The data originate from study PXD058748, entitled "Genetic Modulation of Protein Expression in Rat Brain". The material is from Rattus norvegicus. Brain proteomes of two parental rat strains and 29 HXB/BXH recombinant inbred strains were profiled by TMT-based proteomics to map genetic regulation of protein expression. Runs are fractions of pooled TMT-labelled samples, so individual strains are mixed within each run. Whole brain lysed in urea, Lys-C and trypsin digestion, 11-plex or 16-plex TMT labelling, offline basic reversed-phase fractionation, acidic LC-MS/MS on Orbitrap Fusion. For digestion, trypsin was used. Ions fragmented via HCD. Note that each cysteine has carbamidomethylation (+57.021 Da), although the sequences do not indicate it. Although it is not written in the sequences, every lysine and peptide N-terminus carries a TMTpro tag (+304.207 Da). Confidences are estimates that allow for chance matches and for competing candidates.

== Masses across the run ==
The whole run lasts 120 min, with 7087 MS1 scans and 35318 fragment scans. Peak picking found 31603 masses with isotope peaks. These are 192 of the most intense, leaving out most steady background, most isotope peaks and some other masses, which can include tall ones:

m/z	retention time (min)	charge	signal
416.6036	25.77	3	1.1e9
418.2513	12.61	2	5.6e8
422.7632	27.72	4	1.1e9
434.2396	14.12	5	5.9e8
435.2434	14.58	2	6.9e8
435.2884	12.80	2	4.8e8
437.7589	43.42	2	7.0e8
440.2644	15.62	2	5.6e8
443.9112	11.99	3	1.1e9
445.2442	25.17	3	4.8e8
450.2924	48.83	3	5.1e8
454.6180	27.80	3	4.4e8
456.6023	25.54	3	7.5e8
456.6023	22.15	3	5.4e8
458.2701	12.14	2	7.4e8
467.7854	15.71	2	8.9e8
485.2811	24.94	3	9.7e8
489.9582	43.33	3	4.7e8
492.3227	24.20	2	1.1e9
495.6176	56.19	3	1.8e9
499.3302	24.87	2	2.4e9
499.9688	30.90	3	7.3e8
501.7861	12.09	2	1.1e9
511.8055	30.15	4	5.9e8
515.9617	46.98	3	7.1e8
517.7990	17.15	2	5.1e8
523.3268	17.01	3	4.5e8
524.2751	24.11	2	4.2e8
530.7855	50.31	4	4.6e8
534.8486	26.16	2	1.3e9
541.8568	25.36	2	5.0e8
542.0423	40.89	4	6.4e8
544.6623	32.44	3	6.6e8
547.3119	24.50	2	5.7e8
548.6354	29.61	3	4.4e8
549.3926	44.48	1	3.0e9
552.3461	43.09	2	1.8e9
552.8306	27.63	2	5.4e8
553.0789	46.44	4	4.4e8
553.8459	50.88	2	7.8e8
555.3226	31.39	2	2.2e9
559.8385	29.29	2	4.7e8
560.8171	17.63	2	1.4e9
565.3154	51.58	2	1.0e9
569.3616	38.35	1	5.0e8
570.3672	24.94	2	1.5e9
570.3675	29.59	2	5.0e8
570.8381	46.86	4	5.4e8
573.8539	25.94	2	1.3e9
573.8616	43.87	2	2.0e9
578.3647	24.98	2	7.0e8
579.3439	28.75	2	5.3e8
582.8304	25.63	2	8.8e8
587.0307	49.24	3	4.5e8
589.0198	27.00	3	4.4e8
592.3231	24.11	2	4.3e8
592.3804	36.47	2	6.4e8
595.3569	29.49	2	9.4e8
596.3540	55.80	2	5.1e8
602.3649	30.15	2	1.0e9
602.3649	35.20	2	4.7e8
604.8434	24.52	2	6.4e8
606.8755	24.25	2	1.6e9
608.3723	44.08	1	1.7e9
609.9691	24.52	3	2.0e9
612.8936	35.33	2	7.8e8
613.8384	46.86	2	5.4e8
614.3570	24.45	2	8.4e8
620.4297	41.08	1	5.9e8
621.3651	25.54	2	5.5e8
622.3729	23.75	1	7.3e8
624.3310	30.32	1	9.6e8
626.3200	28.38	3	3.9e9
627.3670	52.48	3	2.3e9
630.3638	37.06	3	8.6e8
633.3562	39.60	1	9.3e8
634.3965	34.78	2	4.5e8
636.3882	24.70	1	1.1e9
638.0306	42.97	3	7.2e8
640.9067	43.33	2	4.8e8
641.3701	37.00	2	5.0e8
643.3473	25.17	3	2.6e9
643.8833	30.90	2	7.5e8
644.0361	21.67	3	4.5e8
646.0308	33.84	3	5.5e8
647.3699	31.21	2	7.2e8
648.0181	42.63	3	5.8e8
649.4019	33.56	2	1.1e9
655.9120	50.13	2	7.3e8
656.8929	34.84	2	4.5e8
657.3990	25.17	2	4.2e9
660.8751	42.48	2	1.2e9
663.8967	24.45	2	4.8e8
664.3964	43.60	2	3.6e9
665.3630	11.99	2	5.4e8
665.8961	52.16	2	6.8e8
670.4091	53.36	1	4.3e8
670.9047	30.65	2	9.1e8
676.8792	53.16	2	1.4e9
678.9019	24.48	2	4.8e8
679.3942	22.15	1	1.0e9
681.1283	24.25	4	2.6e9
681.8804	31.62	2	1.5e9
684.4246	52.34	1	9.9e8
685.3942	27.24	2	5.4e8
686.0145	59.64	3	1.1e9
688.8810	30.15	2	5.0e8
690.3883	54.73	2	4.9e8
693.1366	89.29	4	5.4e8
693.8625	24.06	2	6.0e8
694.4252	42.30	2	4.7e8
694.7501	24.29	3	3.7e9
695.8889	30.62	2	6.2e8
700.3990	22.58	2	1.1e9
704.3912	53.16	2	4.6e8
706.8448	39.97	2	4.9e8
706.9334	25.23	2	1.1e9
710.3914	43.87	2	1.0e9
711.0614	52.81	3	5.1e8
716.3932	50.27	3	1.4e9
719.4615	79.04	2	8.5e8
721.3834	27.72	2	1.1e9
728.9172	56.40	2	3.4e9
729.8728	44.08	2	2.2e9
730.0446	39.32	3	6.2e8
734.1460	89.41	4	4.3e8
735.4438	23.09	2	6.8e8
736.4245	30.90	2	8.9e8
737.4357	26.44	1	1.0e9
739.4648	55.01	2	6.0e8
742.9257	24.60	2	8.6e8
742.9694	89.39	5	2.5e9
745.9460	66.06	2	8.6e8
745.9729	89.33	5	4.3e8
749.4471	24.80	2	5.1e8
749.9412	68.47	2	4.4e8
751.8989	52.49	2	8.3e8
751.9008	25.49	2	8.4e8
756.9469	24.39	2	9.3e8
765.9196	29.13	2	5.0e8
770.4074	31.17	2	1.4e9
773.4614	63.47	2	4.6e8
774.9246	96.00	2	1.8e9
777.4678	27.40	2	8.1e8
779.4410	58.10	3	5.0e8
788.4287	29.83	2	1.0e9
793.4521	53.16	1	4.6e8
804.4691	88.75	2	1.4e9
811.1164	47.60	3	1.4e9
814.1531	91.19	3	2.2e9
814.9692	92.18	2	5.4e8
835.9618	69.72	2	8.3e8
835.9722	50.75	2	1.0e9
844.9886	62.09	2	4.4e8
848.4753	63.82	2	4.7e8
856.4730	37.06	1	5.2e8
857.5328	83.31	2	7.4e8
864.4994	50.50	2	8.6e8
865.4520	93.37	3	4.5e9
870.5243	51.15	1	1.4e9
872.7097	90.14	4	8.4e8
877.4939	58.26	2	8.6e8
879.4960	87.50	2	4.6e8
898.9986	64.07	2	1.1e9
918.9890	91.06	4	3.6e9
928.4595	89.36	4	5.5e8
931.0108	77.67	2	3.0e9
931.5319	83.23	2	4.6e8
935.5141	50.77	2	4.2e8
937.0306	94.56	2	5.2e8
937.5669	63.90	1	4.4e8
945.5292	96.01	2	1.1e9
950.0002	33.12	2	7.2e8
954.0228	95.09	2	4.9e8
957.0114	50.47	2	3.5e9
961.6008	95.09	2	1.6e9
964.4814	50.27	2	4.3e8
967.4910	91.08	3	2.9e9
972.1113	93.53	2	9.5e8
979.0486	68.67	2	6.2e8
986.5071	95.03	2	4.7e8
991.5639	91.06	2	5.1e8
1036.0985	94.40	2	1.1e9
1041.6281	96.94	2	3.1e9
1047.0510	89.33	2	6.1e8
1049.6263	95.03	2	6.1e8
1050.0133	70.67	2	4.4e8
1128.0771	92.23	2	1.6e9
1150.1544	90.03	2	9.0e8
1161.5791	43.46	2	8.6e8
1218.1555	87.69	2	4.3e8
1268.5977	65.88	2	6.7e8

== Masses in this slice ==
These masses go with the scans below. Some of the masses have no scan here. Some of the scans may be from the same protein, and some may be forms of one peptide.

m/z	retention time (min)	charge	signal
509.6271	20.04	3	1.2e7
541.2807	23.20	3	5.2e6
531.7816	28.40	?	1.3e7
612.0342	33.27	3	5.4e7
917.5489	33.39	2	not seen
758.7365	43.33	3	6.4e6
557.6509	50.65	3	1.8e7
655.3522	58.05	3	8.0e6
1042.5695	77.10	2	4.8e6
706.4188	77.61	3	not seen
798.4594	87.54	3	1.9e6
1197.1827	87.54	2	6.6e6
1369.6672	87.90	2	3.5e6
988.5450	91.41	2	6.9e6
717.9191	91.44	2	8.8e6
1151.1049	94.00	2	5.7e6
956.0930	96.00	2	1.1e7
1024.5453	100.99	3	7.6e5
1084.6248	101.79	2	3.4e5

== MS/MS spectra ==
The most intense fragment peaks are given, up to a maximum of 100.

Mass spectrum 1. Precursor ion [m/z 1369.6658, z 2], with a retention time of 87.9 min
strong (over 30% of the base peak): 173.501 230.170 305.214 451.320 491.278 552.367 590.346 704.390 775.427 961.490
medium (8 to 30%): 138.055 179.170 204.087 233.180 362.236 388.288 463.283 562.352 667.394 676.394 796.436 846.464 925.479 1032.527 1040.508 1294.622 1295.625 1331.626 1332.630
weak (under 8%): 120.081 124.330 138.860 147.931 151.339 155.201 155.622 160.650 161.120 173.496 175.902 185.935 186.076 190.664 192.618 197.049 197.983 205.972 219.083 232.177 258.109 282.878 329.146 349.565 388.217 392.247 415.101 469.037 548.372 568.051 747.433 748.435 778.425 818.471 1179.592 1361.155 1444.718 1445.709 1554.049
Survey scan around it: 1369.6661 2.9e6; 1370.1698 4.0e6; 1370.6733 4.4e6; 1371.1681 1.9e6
Explained peaks: y1 +K at 451.320, y2 +T at 552.367, y3 +D at 667.394, y4 +E at 796.436, y5 +E at 925.479, y6 +D at 1040.508, y9 +GSF at 1331.626, y10 +I at 1444.718, b1 +G at 362.236, b2 +E at 491.278, b3 +V at 590.346, b4 +N at 704.390, b5 +A at 775.427, b6 +A at 846.464, b7 +D at 961.490, b8 +A at 1032.527, b9 +F at 1179.592, b10 +D at 1294.622, y4-H2O at 778.425, a2 at 463.283, a3 at 562.352, a4 at 676.394, a5 at 747.433, a6 at 818.471, prec-NH3++ at 1361.155, int(AAD) at 258.109, int(AADA) at 329.146, imm. F at 120.081, cleaved tag at 305.214, b10 13C at 1295.625, y9 13C at 1332.630, y10 13C at 1445.709
Proposed sequence: GEVNAADAFDIGSFDEEDTK (firm, 99%)
Source protein: Beta-adrenergic receptor kinase 1 (Grk2, P26817) (or a close relative)

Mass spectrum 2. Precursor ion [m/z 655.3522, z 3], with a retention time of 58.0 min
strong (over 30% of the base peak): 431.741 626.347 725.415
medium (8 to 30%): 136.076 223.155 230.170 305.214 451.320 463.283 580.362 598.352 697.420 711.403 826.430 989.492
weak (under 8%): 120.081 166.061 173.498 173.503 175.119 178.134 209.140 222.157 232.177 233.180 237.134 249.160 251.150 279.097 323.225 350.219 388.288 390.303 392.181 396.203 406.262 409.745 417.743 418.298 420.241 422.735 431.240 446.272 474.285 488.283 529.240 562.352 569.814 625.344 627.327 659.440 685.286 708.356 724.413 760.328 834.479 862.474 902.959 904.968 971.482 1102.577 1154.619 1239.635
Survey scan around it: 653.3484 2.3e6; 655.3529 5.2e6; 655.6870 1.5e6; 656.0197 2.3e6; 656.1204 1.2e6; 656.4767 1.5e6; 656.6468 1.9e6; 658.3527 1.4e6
Explained peaks: y1 +K at 451.320, y2 +E at 580.362, y3 +M at 711.403, y4 +D at 826.430, y5 +Y at 989.492, y6 +I at 1102.577, y7 +H at 1239.635, b1 +T at 406.262, b2 +G at 463.283, b3 +Y at 626.347, b4 +V at 725.415, b5 +H at 862.474, b5++ at 431.741, b6++ +I at 488.283, b7++ +Y at 569.814, b8++ +D at 627.327, y2-H2O at 562.352, y5-H2O at 971.482, b5-H2O++ at 422.735, a3 at 598.352, a4 at 697.420, a5 at 834.479, int(VH-CO) at 209.140, int(HI-CO) at 223.155, int(VH) at 237.134, int(HI) at 251.150, int(YD) at 279.097, int(VHI) at 350.219, int(IYD) at 392.181, int(HIYD) at 529.240, imm. Y at 136.076, cleaved tag at 305.214
Proposed sequence: TGYVHIYDMEK (firm, 99%)
Source protein: Kelch-like protein 22 (Klhl22, D3ZZC3)

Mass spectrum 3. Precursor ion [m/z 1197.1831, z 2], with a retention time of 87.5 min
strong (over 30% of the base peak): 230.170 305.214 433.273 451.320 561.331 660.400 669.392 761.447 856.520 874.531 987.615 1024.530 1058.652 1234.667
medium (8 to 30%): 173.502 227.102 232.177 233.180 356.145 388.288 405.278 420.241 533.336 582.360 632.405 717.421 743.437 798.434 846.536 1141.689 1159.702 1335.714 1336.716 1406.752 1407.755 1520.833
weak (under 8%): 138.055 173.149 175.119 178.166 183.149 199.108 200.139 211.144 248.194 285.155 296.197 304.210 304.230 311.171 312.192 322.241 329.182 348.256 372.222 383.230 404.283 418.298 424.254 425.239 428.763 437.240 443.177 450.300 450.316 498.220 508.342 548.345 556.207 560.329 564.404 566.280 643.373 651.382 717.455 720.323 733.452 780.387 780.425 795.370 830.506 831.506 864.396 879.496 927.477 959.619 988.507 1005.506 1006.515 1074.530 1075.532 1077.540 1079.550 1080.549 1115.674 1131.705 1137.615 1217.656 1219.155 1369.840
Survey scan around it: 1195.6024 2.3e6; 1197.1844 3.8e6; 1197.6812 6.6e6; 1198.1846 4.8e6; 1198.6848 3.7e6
Explained peaks: y1 +K at 451.320, y2 +M at 582.360, y3 +S at 669.392, y4 +E at 798.434, y5 +E at 927.477, y6 +P at 1024.530, y7 +L at 1137.615, y8 +P at 1234.667, y9 +T at 1335.714, y10 +A at 1406.752, b1 +Q at 433.273, b2 +Q at 561.331, b3 +V at 660.400, b4 +T at 761.447, b5 +I at 874.531, b6 +L at 987.615, b7 +A at 1058.652, b8 +T at 1159.702, b10 +PL at 1369.840, y3-H2O at 651.382, y4-H2O at 780.425, y6-H2O at 1006.515, b3-NH3 at 643.373, b4-H2O at 743.437, b5-H2O at 856.520, b8-H2O at 1141.689, a1 at 405.278, a2 at 533.336, a3 at 632.405, a4 at 733.452, a5 at 846.536, a6 at 959.619, a8 at 1131.705, int(PL-CO) at 183.149, int(TP) at 199.108, int(PL) at 211.144, int(PE) at 227.102, int(QVT-H2O) at 311.171, int(TPL) at 312.192, int(QVT) at 329.182, int(PEE) at 356.145, int(LATP) at 383.230, int(PLPE) at 437.240, int(PEES) at 443.177, int(PLPEE) at 566.280, cleaved tag at 305.214, y9 13C at 1336.716, y10 13C at 1407.755
Proposed sequence: QQVTILATPLPEESMK (firm, 99%)
Source protein: Syntaxin-4 (Stx4, Q08850)

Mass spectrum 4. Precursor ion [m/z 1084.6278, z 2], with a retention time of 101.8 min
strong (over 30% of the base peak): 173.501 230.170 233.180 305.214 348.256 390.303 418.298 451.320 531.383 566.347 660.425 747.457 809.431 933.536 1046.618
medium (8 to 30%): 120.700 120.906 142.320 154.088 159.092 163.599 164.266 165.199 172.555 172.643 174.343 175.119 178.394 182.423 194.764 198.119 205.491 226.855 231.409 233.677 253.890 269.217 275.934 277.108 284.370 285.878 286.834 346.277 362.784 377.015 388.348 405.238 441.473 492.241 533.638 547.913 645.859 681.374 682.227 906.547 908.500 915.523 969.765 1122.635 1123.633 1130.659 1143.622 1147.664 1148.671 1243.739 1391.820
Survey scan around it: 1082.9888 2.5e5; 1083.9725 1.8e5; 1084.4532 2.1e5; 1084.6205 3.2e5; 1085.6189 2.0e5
Explained peaks: y1 +K at 451.320, y2 +D at 566.347, y3 +D at 681.374, y4 +Q at 809.431, y5 +V at 908.500, y7 +TL at 1122.635, b1 +L at 418.298, b2 +L at 531.383, b3 +E at 660.425, b4 +S at 747.457, b5 +W at 933.536, b6 +L at 1046.618, b7 +T at 1147.664, b5-H2O at 915.523, a1 at 390.303, imm. W at 159.092, cleaved tag at 305.214, y7 13C at 1123.633, b7 13C at 1148.671
Proposed sequence: LLESWLTLVQDDK (firm, 99%)
Source protein: Exportin-4 (Xpo4, A0ABK0LER7)

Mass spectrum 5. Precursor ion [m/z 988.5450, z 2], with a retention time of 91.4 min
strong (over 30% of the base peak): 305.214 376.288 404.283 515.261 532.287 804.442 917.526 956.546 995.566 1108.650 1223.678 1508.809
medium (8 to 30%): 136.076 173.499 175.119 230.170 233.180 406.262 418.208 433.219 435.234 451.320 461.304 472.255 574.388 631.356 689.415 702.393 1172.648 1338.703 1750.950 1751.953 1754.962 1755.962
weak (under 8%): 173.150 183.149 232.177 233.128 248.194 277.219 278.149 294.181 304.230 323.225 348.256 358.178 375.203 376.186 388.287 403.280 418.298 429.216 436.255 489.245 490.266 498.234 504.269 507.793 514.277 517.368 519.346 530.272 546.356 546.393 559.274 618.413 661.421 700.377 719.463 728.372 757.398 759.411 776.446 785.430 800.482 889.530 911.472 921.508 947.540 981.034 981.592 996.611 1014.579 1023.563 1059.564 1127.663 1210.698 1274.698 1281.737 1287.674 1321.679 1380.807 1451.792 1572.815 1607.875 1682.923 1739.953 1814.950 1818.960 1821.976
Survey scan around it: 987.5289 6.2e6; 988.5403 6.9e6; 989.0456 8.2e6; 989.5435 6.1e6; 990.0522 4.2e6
Explained peaks: y1 +R at 175.119, y3 +PY at 435.234, y4 +P at 532.287, y5 +V at 631.356, y6 +A at 702.393, y9 +PLM[Oxidation] at 1059.564, y10 +L at 1172.648, y11 +D at 1287.674, y14 +GLD at 1572.815, b1 +V at 404.283, b2 +G at 461.304, b3 +L at 574.388, b4 +D at 689.415, b5 +D at 804.442, b6 +L at 917.526, b7 +P at 1014.579, b8 +L at 1127.663, b9 +M[Oxidation] at 1274.698, y3-NH3 at 418.208, y4-H2O at 514.277, y4-NH3 at 515.261, y7-CH4SO at 785.430, y9-CH4SO at 995.566, y10-CH4SO at 1108.650, y11-CH4SO at 1223.678, y12-CH4SO at 1338.703, y13-CH4SO at 1451.792, y14-CH4SO at 1508.809, b9-CH4SO at 1210.698, b10-CH4SO at 1281.737, b11-CH4SO at 1380.807, a1 at 376.288, a3 at 546.393, a4 at 661.421, a5 at 776.446, a6 at 889.530, prec-CH4SO++ at 956.546, int(VPP) at 294.181, int(PLM[Oxidation]) at 358.178, int(PLM[Oxidation]A) at 429.216, imm. Y at 136.076, cleaved tag at 305.214
Proposed sequence: VGLDDLPLM[Oxidation]AVPPYR (firm, 99%)
Source protein: Tetratricopeptide repeat protein 7B (Ttc7b, A0A8I6A7F1)

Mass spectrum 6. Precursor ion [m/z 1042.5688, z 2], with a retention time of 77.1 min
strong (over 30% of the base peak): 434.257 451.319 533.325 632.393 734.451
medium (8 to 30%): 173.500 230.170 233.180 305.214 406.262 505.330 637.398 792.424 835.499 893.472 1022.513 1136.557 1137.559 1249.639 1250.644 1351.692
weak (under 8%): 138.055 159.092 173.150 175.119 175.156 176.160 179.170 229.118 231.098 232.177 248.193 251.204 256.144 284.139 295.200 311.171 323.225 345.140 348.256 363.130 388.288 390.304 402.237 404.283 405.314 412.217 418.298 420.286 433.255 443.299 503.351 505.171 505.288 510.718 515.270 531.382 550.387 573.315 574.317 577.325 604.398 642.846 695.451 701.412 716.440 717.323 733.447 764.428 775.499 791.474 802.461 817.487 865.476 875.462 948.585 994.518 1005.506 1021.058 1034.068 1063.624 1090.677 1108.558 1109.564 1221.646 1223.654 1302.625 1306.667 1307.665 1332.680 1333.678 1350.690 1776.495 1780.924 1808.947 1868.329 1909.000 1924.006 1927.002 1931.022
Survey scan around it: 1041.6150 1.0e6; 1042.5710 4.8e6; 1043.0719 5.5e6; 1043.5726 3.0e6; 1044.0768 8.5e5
Explained peaks: y1 +K at 451.319, y2 +W at 637.398, y3 +P at 734.451, y4 +T at 835.499, y5 +L at 948.585, b1 +E at 434.257, b2 +V at 533.325, b3 +V at 632.393, b4 +C at 792.424, b5 +T at 893.472, b6 +E at 1022.513, b7 +N at 1136.557, b8 +L at 1249.639, b9 +T at 1350.690, y3-H2O at 716.440, y4-H2O at 817.487, b5-H2O at 875.462, b9-H2O at 1332.680, a1 at 406.262, a2 at 505.330, a3 at 604.398, a4 at 764.428, a5 at 865.476, a6 at 994.518, a7 at 1108.558, a8 at 1221.646, int(TE) at 231.098, int(PW-CO) at 256.144, int(PW) at 284.139, int(TEN) at 345.140, int(CTEN) at 505.171, imm. W at 159.092, cleaved tag at 305.214, b7 13C at 1137.559, b9-H2O 13C at 1333.678
Proposed sequence: EVVCTENLTPWK (firm, 99%)
Source protein: Phosphatidylinositol glycan anchor biosynthesis, class T (Pigt, A0A8I6GIH3)

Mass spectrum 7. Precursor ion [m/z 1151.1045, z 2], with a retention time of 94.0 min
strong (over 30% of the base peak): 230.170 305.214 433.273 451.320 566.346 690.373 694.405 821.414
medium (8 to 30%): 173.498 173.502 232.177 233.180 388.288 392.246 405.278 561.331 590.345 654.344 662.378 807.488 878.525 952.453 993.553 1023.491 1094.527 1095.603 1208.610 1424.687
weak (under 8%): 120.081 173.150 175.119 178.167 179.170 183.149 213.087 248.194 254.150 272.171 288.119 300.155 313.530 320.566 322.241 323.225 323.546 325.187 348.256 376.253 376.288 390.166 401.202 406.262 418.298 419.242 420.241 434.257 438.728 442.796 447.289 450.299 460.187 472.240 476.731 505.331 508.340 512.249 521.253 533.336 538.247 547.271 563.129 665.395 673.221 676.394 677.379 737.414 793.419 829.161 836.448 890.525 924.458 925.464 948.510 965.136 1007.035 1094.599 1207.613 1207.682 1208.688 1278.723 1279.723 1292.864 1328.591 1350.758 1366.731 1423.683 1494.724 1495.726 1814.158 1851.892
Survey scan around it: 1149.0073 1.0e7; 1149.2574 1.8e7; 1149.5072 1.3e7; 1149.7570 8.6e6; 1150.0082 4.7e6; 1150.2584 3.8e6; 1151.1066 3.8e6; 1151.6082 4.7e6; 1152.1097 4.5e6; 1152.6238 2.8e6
Explained peaks: y1 +K at 451.320, y2 +D at 566.346, y3 +Q at 694.405, y4 +I at 807.488, y5 +A at 878.525, y6 +D at 993.553, y7 +T at 1094.599, y8 +L at 1207.682, y9 +A at 1278.723, b1 +Q at 433.273, b2 +Q at 561.331, b3 +E at 690.373, b4 +M at 821.414, b5 +M at 952.453, b6 +A at 1023.491, b7 +A at 1094.527, b8 +L at 1207.613, b10 +TD at 1423.683, b11 +A at 1494.724, y3-H2O at 676.394, y3-NH3 at 677.379, a1 at 405.278, a2 at 533.336, a3 at 662.378, a4 at 793.419, a5 at 924.458, int(TDA) at 288.119, int(DAI) at 300.155, int(ALTD) at 401.202, cleaved tag at 305.214, y7 13C at 1095.603, b8 13C at 1208.610, b11 13C at 1495.726
Proposed sequence: QQEMMAALTDAIQDK (firm, 99%)
Source protein: Stalled ribosome sensor GCN1 (Gcn1, F1LRI5)

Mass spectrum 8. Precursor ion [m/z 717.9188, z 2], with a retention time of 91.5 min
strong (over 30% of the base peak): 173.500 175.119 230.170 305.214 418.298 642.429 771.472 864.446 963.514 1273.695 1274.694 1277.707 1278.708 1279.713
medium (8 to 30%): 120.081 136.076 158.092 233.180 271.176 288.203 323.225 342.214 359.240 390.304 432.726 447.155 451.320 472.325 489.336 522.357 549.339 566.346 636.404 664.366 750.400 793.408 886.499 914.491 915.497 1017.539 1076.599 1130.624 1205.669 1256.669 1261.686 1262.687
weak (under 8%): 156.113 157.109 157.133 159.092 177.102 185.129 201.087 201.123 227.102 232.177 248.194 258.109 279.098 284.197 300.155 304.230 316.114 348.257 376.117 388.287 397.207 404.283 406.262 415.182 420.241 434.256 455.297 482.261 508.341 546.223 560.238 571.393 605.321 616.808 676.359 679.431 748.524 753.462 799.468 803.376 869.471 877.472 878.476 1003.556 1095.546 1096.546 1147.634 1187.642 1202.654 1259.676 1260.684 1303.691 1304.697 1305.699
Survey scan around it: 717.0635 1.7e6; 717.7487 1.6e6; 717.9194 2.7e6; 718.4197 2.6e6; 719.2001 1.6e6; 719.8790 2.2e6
Explained peaks: y1 +R at 175.119, y2 +L at 288.203, y3 +A at 359.240, y4 +L at 472.325, y5 +V at 571.393, y6 +A at 642.429, y7 +E at 771.472, y8 +D at 886.499, y9 +M at 1017.539, b1 +L at 418.298, b2 +M at 549.339, b3 +D at 664.366, b4 +E at 793.408, b5 +A at 864.446, b6 +V at 963.514, b7 +L at 1076.599, b8 +A at 1147.634, y1-H2O at 157.109, y1-NH3 at 158.092, y2-NH3 at 271.176, y3-NH3 at 342.214, y4-NH3 at 455.297, y7-H2O at 753.462, y8-NH3 at 869.471, a1 at 390.304, int(LA-CO) at 157.133, int(LA) at 185.129, int(EA) at 201.087, int(AVL) at 284.197, int(EAV) at 300.155, int(DEA) at 316.114, int(MDE) at 376.117, int(DEAV) at 415.182, int(MDEA) at 447.155, cleaved tag at 305.214
Proposed sequence: LMDEAVLALR (firm, 99%)
Source protein: Stalled ribosome sensor GCN1 (Gcn1, F1LRI5)

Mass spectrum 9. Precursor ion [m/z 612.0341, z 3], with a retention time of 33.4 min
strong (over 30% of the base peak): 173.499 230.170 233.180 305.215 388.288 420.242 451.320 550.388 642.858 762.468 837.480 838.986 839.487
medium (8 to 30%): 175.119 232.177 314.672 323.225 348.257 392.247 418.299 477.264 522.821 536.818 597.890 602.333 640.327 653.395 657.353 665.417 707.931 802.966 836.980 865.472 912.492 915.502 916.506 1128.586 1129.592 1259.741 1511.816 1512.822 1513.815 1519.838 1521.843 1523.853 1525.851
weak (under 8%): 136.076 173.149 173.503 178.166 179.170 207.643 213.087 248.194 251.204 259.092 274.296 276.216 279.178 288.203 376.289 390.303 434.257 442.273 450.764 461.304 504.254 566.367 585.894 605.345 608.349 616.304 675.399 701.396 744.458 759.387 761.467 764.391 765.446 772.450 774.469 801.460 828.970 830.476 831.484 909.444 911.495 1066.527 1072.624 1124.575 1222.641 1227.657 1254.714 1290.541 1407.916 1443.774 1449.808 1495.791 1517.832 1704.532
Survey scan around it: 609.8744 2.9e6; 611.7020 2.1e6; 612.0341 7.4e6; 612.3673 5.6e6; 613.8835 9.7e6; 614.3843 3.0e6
Explained peaks: y1 +K at 451.320, y2 +V at 550.388, y3 +D at 665.417, y4 +P at 762.468, y5++ +K at 597.890, y7++ +GY at 707.931, b1 +D at 420.242, b2 +G at 477.264, b3 +Y at 640.327, b4 +K at 1072.624, b4++ at 536.818, b6++ +PD at 642.858, y4-H2O at 744.458, a1 at 392.247, int(GYK) at 653.395, imm. Y at 136.076, cleaved tag at 305.215
Proposed sequence: DGYKPDVK (firm, 99%)
Source protein: U4/U6.U5 tri-snRNP-associated protein 1 (Sart1, Q5XIW8)

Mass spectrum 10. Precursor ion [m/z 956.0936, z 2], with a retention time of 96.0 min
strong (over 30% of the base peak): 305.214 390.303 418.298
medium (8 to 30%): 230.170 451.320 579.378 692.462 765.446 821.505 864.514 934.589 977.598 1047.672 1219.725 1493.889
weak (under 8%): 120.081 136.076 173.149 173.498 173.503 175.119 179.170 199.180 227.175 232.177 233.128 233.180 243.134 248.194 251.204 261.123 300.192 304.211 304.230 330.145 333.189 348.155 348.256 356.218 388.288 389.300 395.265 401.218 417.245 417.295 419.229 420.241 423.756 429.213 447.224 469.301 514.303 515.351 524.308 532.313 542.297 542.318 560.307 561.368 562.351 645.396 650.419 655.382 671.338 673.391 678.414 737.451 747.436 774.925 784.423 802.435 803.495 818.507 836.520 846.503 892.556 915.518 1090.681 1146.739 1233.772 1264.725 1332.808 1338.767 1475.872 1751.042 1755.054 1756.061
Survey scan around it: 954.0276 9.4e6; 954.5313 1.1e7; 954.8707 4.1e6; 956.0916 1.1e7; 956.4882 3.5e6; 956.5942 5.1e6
Explained peaks: y1 +K at 451.320, y2 +Q at 579.378, y3 +I at 692.462, y4 +E at 821.505, y5 +L at 934.589, y6 +L at 1047.672, y7 +V at 1146.739, y8 +S at 1233.772, y10 +PY at 1493.889, b1 +L at 418.298, b2 +P at 515.351, b3 +Y at 678.414, b4 +S at 765.446, b5 +V at 864.514, b6 +L at 977.598, b7 +L at 1090.681, b8 +E at 1219.725, b9 +I at 1332.808, y2-H2O at 561.368, y2-NH3 at 562.351, y4-H2O at 803.495, y10-H2O at 1475.872, b5-H2O at 846.503, a1 at 390.303, a3 at 650.419, a4 at 737.451, a5 at 836.520, int(LL-CO) at 199.180, int(LL) at 227.175, int(PY-CO) at 233.128, int(LE) at 243.134, int(PY) at 261.123, int(SVL) at 300.192, int(PYS-H2O) at 330.145, int(PYS) at 348.155, int(LLE) at 356.218, int(PYSV) at 447.224, int(LLEI) at 469.301, int(PYSVL) at 560.307, int(PYSVLL) at 673.391, imm. Y at 136.076, cleaved tag at 305.214
Proposed sequence: LPYSVLLEIQK (firm, 99%)
Source protein: Phosphoserine aminotransferase (Psat1, A0A0G2KAC0)

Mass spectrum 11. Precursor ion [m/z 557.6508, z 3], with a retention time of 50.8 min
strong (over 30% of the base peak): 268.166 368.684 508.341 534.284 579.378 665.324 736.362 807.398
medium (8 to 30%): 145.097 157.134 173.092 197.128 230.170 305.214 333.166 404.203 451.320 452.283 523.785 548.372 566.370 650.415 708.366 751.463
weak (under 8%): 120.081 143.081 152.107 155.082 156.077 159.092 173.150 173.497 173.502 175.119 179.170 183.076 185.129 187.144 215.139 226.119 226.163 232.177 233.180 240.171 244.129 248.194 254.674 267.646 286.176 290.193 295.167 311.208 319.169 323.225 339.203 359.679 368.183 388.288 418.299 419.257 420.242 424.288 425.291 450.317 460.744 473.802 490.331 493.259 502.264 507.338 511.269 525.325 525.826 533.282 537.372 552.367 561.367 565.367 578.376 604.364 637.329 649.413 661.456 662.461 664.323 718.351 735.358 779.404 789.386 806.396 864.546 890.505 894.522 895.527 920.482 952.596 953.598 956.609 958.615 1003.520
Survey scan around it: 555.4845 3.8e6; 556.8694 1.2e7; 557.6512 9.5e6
Explained peaks: y1 +K at 451.320, y1++ at 226.163, y2 +G at 508.341, y2++ at 254.674, y3 +A at 579.378, y3++ at 290.193, y4 +A at 650.415, y5 +T at 751.463, y6 +L at 864.546, b1 +N at 419.257, b2 +D at 534.284, b3 +M at 665.324, b4 +A at 736.362, b5 +A at 807.398, b6 +L at 920.482, y2-H2O at 490.331, y3-H2O at 561.367, b4-H2O at 718.351, b5-H2O at 789.386, b7-H2O at 1003.520, a3 at 637.329, a4 at 708.366, a5 at 779.404, int(AA) at 143.081, int(TA-CO) at 145.097, int(TA-H2O) at 155.082, int(AL-CO) at 157.134, int(TA) at 173.092, int(AL) at 185.129, int(LT-CO) at 187.144, int(LT-H2O) at 197.128, int(LT) at 215.139, int(TAA-H2O) at 226.119, int(TAA) at 244.129, int(ALT-H2O) at 268.166, int(ALT) at 286.176, cleaved tag at 305.214
Proposed sequence: NDMAALTAAGK (firm, 99%)
Source protein: ATP synthase F(1) complex subunit gamma, mitochondrial (Atp5f1c, P35435)

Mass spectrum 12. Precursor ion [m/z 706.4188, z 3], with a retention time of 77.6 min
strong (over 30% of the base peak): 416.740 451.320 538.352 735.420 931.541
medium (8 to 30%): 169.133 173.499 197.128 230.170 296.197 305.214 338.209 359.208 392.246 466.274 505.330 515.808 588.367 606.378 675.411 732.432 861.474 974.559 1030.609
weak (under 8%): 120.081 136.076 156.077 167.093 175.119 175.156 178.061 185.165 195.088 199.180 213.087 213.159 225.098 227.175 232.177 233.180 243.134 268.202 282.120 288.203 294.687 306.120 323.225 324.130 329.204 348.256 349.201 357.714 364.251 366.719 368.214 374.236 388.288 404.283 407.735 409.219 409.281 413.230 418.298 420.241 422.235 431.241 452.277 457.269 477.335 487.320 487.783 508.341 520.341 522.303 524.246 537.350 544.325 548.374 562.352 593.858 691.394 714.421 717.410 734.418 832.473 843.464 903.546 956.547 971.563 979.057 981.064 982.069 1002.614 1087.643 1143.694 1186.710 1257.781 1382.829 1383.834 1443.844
Explained peaks: none
Proposed sequence: no peptide assigned

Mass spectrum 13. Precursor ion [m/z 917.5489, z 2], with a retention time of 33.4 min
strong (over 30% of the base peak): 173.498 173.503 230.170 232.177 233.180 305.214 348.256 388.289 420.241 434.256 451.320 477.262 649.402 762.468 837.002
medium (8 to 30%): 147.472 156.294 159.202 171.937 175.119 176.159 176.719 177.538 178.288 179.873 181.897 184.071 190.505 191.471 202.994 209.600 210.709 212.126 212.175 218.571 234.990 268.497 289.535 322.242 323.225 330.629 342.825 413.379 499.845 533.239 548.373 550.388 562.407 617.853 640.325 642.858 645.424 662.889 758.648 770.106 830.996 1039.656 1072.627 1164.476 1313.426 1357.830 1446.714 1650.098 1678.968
The same neutral mass as scan 9, in a different charge state and at about the same time. Shared peaks include scan 9's b1, b2, b3, b4, b6++, y1, y2 and y4.
Explained peaks: y1 +K at 451.320, y2 +V at 550.388, y4 +PD at 762.468, y6 +YK at 1357.830, b1 +D at 420.241, b2 +G at 477.262, b3 +Y at 640.325, b4 +K at 1072.627, b6++ +PD at 642.858, cleaved tag at 305.214
Proposed sequence: DGYKPDVK (firm, 98%)
Source protein: U4/U6.U5 tri-snRNP-associated protein 1 (Sart1, Q5XIW8)

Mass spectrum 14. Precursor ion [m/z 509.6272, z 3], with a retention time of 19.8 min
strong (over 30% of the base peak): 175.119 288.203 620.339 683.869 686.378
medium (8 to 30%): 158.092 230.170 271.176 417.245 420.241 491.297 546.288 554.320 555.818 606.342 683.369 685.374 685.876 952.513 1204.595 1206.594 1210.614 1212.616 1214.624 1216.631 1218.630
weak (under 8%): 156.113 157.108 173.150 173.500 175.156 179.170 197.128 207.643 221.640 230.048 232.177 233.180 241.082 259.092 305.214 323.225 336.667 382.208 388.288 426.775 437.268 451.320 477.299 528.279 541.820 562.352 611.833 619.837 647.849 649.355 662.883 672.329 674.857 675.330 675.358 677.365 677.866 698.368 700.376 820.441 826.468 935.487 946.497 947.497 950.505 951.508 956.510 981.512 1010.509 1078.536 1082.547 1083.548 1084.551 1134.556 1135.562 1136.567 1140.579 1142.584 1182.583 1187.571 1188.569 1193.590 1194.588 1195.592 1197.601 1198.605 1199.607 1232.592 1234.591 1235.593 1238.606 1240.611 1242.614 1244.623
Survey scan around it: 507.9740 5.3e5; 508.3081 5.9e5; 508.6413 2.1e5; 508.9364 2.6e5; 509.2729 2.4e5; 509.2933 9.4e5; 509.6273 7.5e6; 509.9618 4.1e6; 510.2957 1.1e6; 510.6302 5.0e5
Explained peaks: y1 +R at 175.119, y2 +I at 288.203, y3 +E at 417.245, y4 +E at 546.288, y5 +E at 675.330, y6++ +K at 554.320, b1 +D at 420.241, b2++ +K at 426.775, b3++ +E at 491.297, b4++ +E at 555.818, b5++ +E at 620.339, y1-H2O at 157.108, y1-NH3 at 158.092, y2-NH3 at 271.176, y4-H2O at 528.279, int(KEEE) at 820.441, cleaved tag at 305.214
Proposed sequence: DKEEEIR (good, 95%)
Source protein: Stalled ribosome sensor GCN1 (Gcn1, F1LRI5)

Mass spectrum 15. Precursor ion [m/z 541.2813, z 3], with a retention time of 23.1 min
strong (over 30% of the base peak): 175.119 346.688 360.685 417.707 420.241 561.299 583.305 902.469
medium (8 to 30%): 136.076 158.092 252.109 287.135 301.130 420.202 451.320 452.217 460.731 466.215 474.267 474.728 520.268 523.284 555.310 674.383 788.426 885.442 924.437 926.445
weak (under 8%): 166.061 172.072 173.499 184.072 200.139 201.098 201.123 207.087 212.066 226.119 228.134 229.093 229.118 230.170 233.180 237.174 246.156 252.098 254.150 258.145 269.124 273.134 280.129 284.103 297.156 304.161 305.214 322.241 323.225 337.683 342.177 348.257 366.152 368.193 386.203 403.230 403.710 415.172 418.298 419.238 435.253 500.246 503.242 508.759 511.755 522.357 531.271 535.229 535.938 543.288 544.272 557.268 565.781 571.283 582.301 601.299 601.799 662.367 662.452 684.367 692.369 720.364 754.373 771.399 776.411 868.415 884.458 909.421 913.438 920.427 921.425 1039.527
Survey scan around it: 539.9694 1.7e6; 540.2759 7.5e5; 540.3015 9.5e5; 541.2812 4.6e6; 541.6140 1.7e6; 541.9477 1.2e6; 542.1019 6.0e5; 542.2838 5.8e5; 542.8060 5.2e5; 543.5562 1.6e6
Explained peaks: y1 +R at 175.119, y2 +E at 304.161, y3 +V at 403.230, y4 +A at 474.267, y5 +S at 561.299, y6 +L at 674.383, y7 +N at 788.426, y8 +N at 902.469, y9 +H at 1039.527, y9++ at 520.268, y10++ +Y at 601.799, b1 +D at 420.241, b2 +Y at 583.305, b3 +H at 720.364, b3++ at 360.685, b4++ +N at 417.707, b5++ +N at 474.728, b6++ +L at 531.271, y1-NH3 at 158.092, y2-NH3 at 287.135, y3-NH3 at 386.203, y5-H2O at 543.288, y5-NH3 at 544.272, y7-NH3 at 771.399, y8-H2O at 884.458, y8-NH3 at 885.442, y9-NH3++ at 511.755, b5-NH3++ at 466.215, b7-H2O++ at 565.781, b8-H2O++ at 601.299, a2 at 555.310, a3 at 692.369, int(NL-CO) at 200.139, int(NN-CO) at 201.098, int(LS) at 201.123, int(NL) at 228.134, int(NN) at 229.093, int(VE) at 229.118, int(HN) at 252.109, int(SAV) at 258.145, int(YH-CO) at 273.134, int(YH) at 301.130, int(NNL) at 342.177, int(HNN) at 366.152, int(YHN) at 415.172, imm. Y at 136.076, cleaved tag at 305.214
Proposed sequence: DYHNNLSAVER (firm, 99%)
Source protein: Kelch-like protein 22 (Klhl22, D3ZZC3)

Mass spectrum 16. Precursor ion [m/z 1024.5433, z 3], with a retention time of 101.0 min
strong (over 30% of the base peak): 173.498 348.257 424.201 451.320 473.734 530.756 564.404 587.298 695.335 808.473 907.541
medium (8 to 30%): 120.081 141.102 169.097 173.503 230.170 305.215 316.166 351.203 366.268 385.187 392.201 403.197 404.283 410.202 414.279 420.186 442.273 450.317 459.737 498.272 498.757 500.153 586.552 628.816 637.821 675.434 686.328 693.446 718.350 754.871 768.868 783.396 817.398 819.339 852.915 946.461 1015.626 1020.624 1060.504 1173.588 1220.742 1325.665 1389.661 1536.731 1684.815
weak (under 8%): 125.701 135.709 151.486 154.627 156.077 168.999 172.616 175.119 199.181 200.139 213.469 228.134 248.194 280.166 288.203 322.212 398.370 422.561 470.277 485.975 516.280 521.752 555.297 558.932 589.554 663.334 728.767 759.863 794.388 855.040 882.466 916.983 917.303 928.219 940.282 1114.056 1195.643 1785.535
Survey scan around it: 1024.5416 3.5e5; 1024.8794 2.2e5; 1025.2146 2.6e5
Explained peaks: y1 +K at 451.320, y2 +L at 564.404, y3 +E at 693.446, y4 +D at 808.473, y5 +V at 907.541, y6 +I at 1020.624, y8 +SI at 1220.742, b1 +H at 442.273, b3 +M[Oxidation]E at 718.350, b4++ +E at 424.201, b5 +V at 946.461, b5++ at 473.734, b6 +N at 1060.504, b6++ at 530.756, b7 +L at 1173.588, b7++ at 587.298, b8++ +T at 637.821, b9 +D at 1389.661, b9++ at 695.335, b10 +F at 1536.731, b10++ at 768.868, b11++ +P at 817.398, b12++ +A at 852.915, y3-H2O at 675.434, b4-CH4SO at 783.396, b5-CH4SO at 882.466, b6-H2O++ at 521.752, b8-H2O++ at 628.816, b9-CH4SO at 1325.665, b9-H2O++ at 686.328, b10-H2O++ at 759.863, a1 at 414.279, int(PA-CO) at 141.102, int(PA) at 169.097, int(NL-CO) at 200.139, int(NL) at 228.134, int(FPA) at 316.166, int(PAFS) at 403.197, int(PAFSI) at 516.280, imm. F at 120.081, cleaved tag at 305.215
Proposed sequence: HM[Oxidation]EEVNLTDFPAFSIIVDELK (firm, 99%)
Source protein: RCG25289 (Epm2aip1, A6I3J2)

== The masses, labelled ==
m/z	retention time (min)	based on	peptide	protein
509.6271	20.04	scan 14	DKEEEIR	Gcn1
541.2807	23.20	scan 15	DYHNNLSAVER	Klhl22
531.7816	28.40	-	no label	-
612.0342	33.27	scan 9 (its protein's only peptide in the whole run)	DGYKPDVK	Sart1 (rests on one peptide)
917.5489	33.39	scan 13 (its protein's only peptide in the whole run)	DGYKPDVK	Sart1 (rests on one peptide)
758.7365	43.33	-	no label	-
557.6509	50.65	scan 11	NDMAALTAAGK	Atp5f1c
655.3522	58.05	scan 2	TGYVHIYDMEK	Klhl22
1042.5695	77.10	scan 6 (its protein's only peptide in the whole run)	EVVCTENLTPWK	Pigt (rests on one peptide)
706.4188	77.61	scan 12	no label	-
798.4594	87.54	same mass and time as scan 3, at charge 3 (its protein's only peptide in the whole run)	QQVTILATPLPEESMK	Stx4 (rests on one peptide)
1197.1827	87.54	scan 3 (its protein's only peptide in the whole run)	QQVTILATPLPEESMK	Stx4 (rests on one peptide)
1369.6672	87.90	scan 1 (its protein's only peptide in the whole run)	GEVNAADAFDIGSFDEEDTK	Grk2 (or a close relative) (rests on one peptide)
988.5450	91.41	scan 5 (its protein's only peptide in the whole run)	VGLDDLPLM[Oxidation]AVPPYR	Ttc7b (rests on one peptide)
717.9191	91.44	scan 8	LMDEAVLALR	Gcn1
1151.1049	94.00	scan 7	QQEMMAALTDAIQDK	Gcn1
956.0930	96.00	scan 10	LPYSVLLEIQK	Psat1
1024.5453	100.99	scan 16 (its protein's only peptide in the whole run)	HM[Oxidation]EEVNLTDFPAFSIIVDELK	Epm2aip1 (rests on one peptide)
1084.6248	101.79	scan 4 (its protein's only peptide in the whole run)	LLESWLTLVQDDK	Xpo4 (rests on one peptide)

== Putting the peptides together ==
- Scans 2 and 15: 2 peptides of Kelch-like protein 22 (Klhl22, D3ZZC3). These scans cover residues 408-418 and 560-570 of its 634 residues.
- Scans 7, 8 and 14: 3 peptides of Stalled ribosome sensor GCN1 (Gcn1, F1LRI5). These scans cover residues 314-323, 1136-1142 and 1415-1429 of its 2671 residues.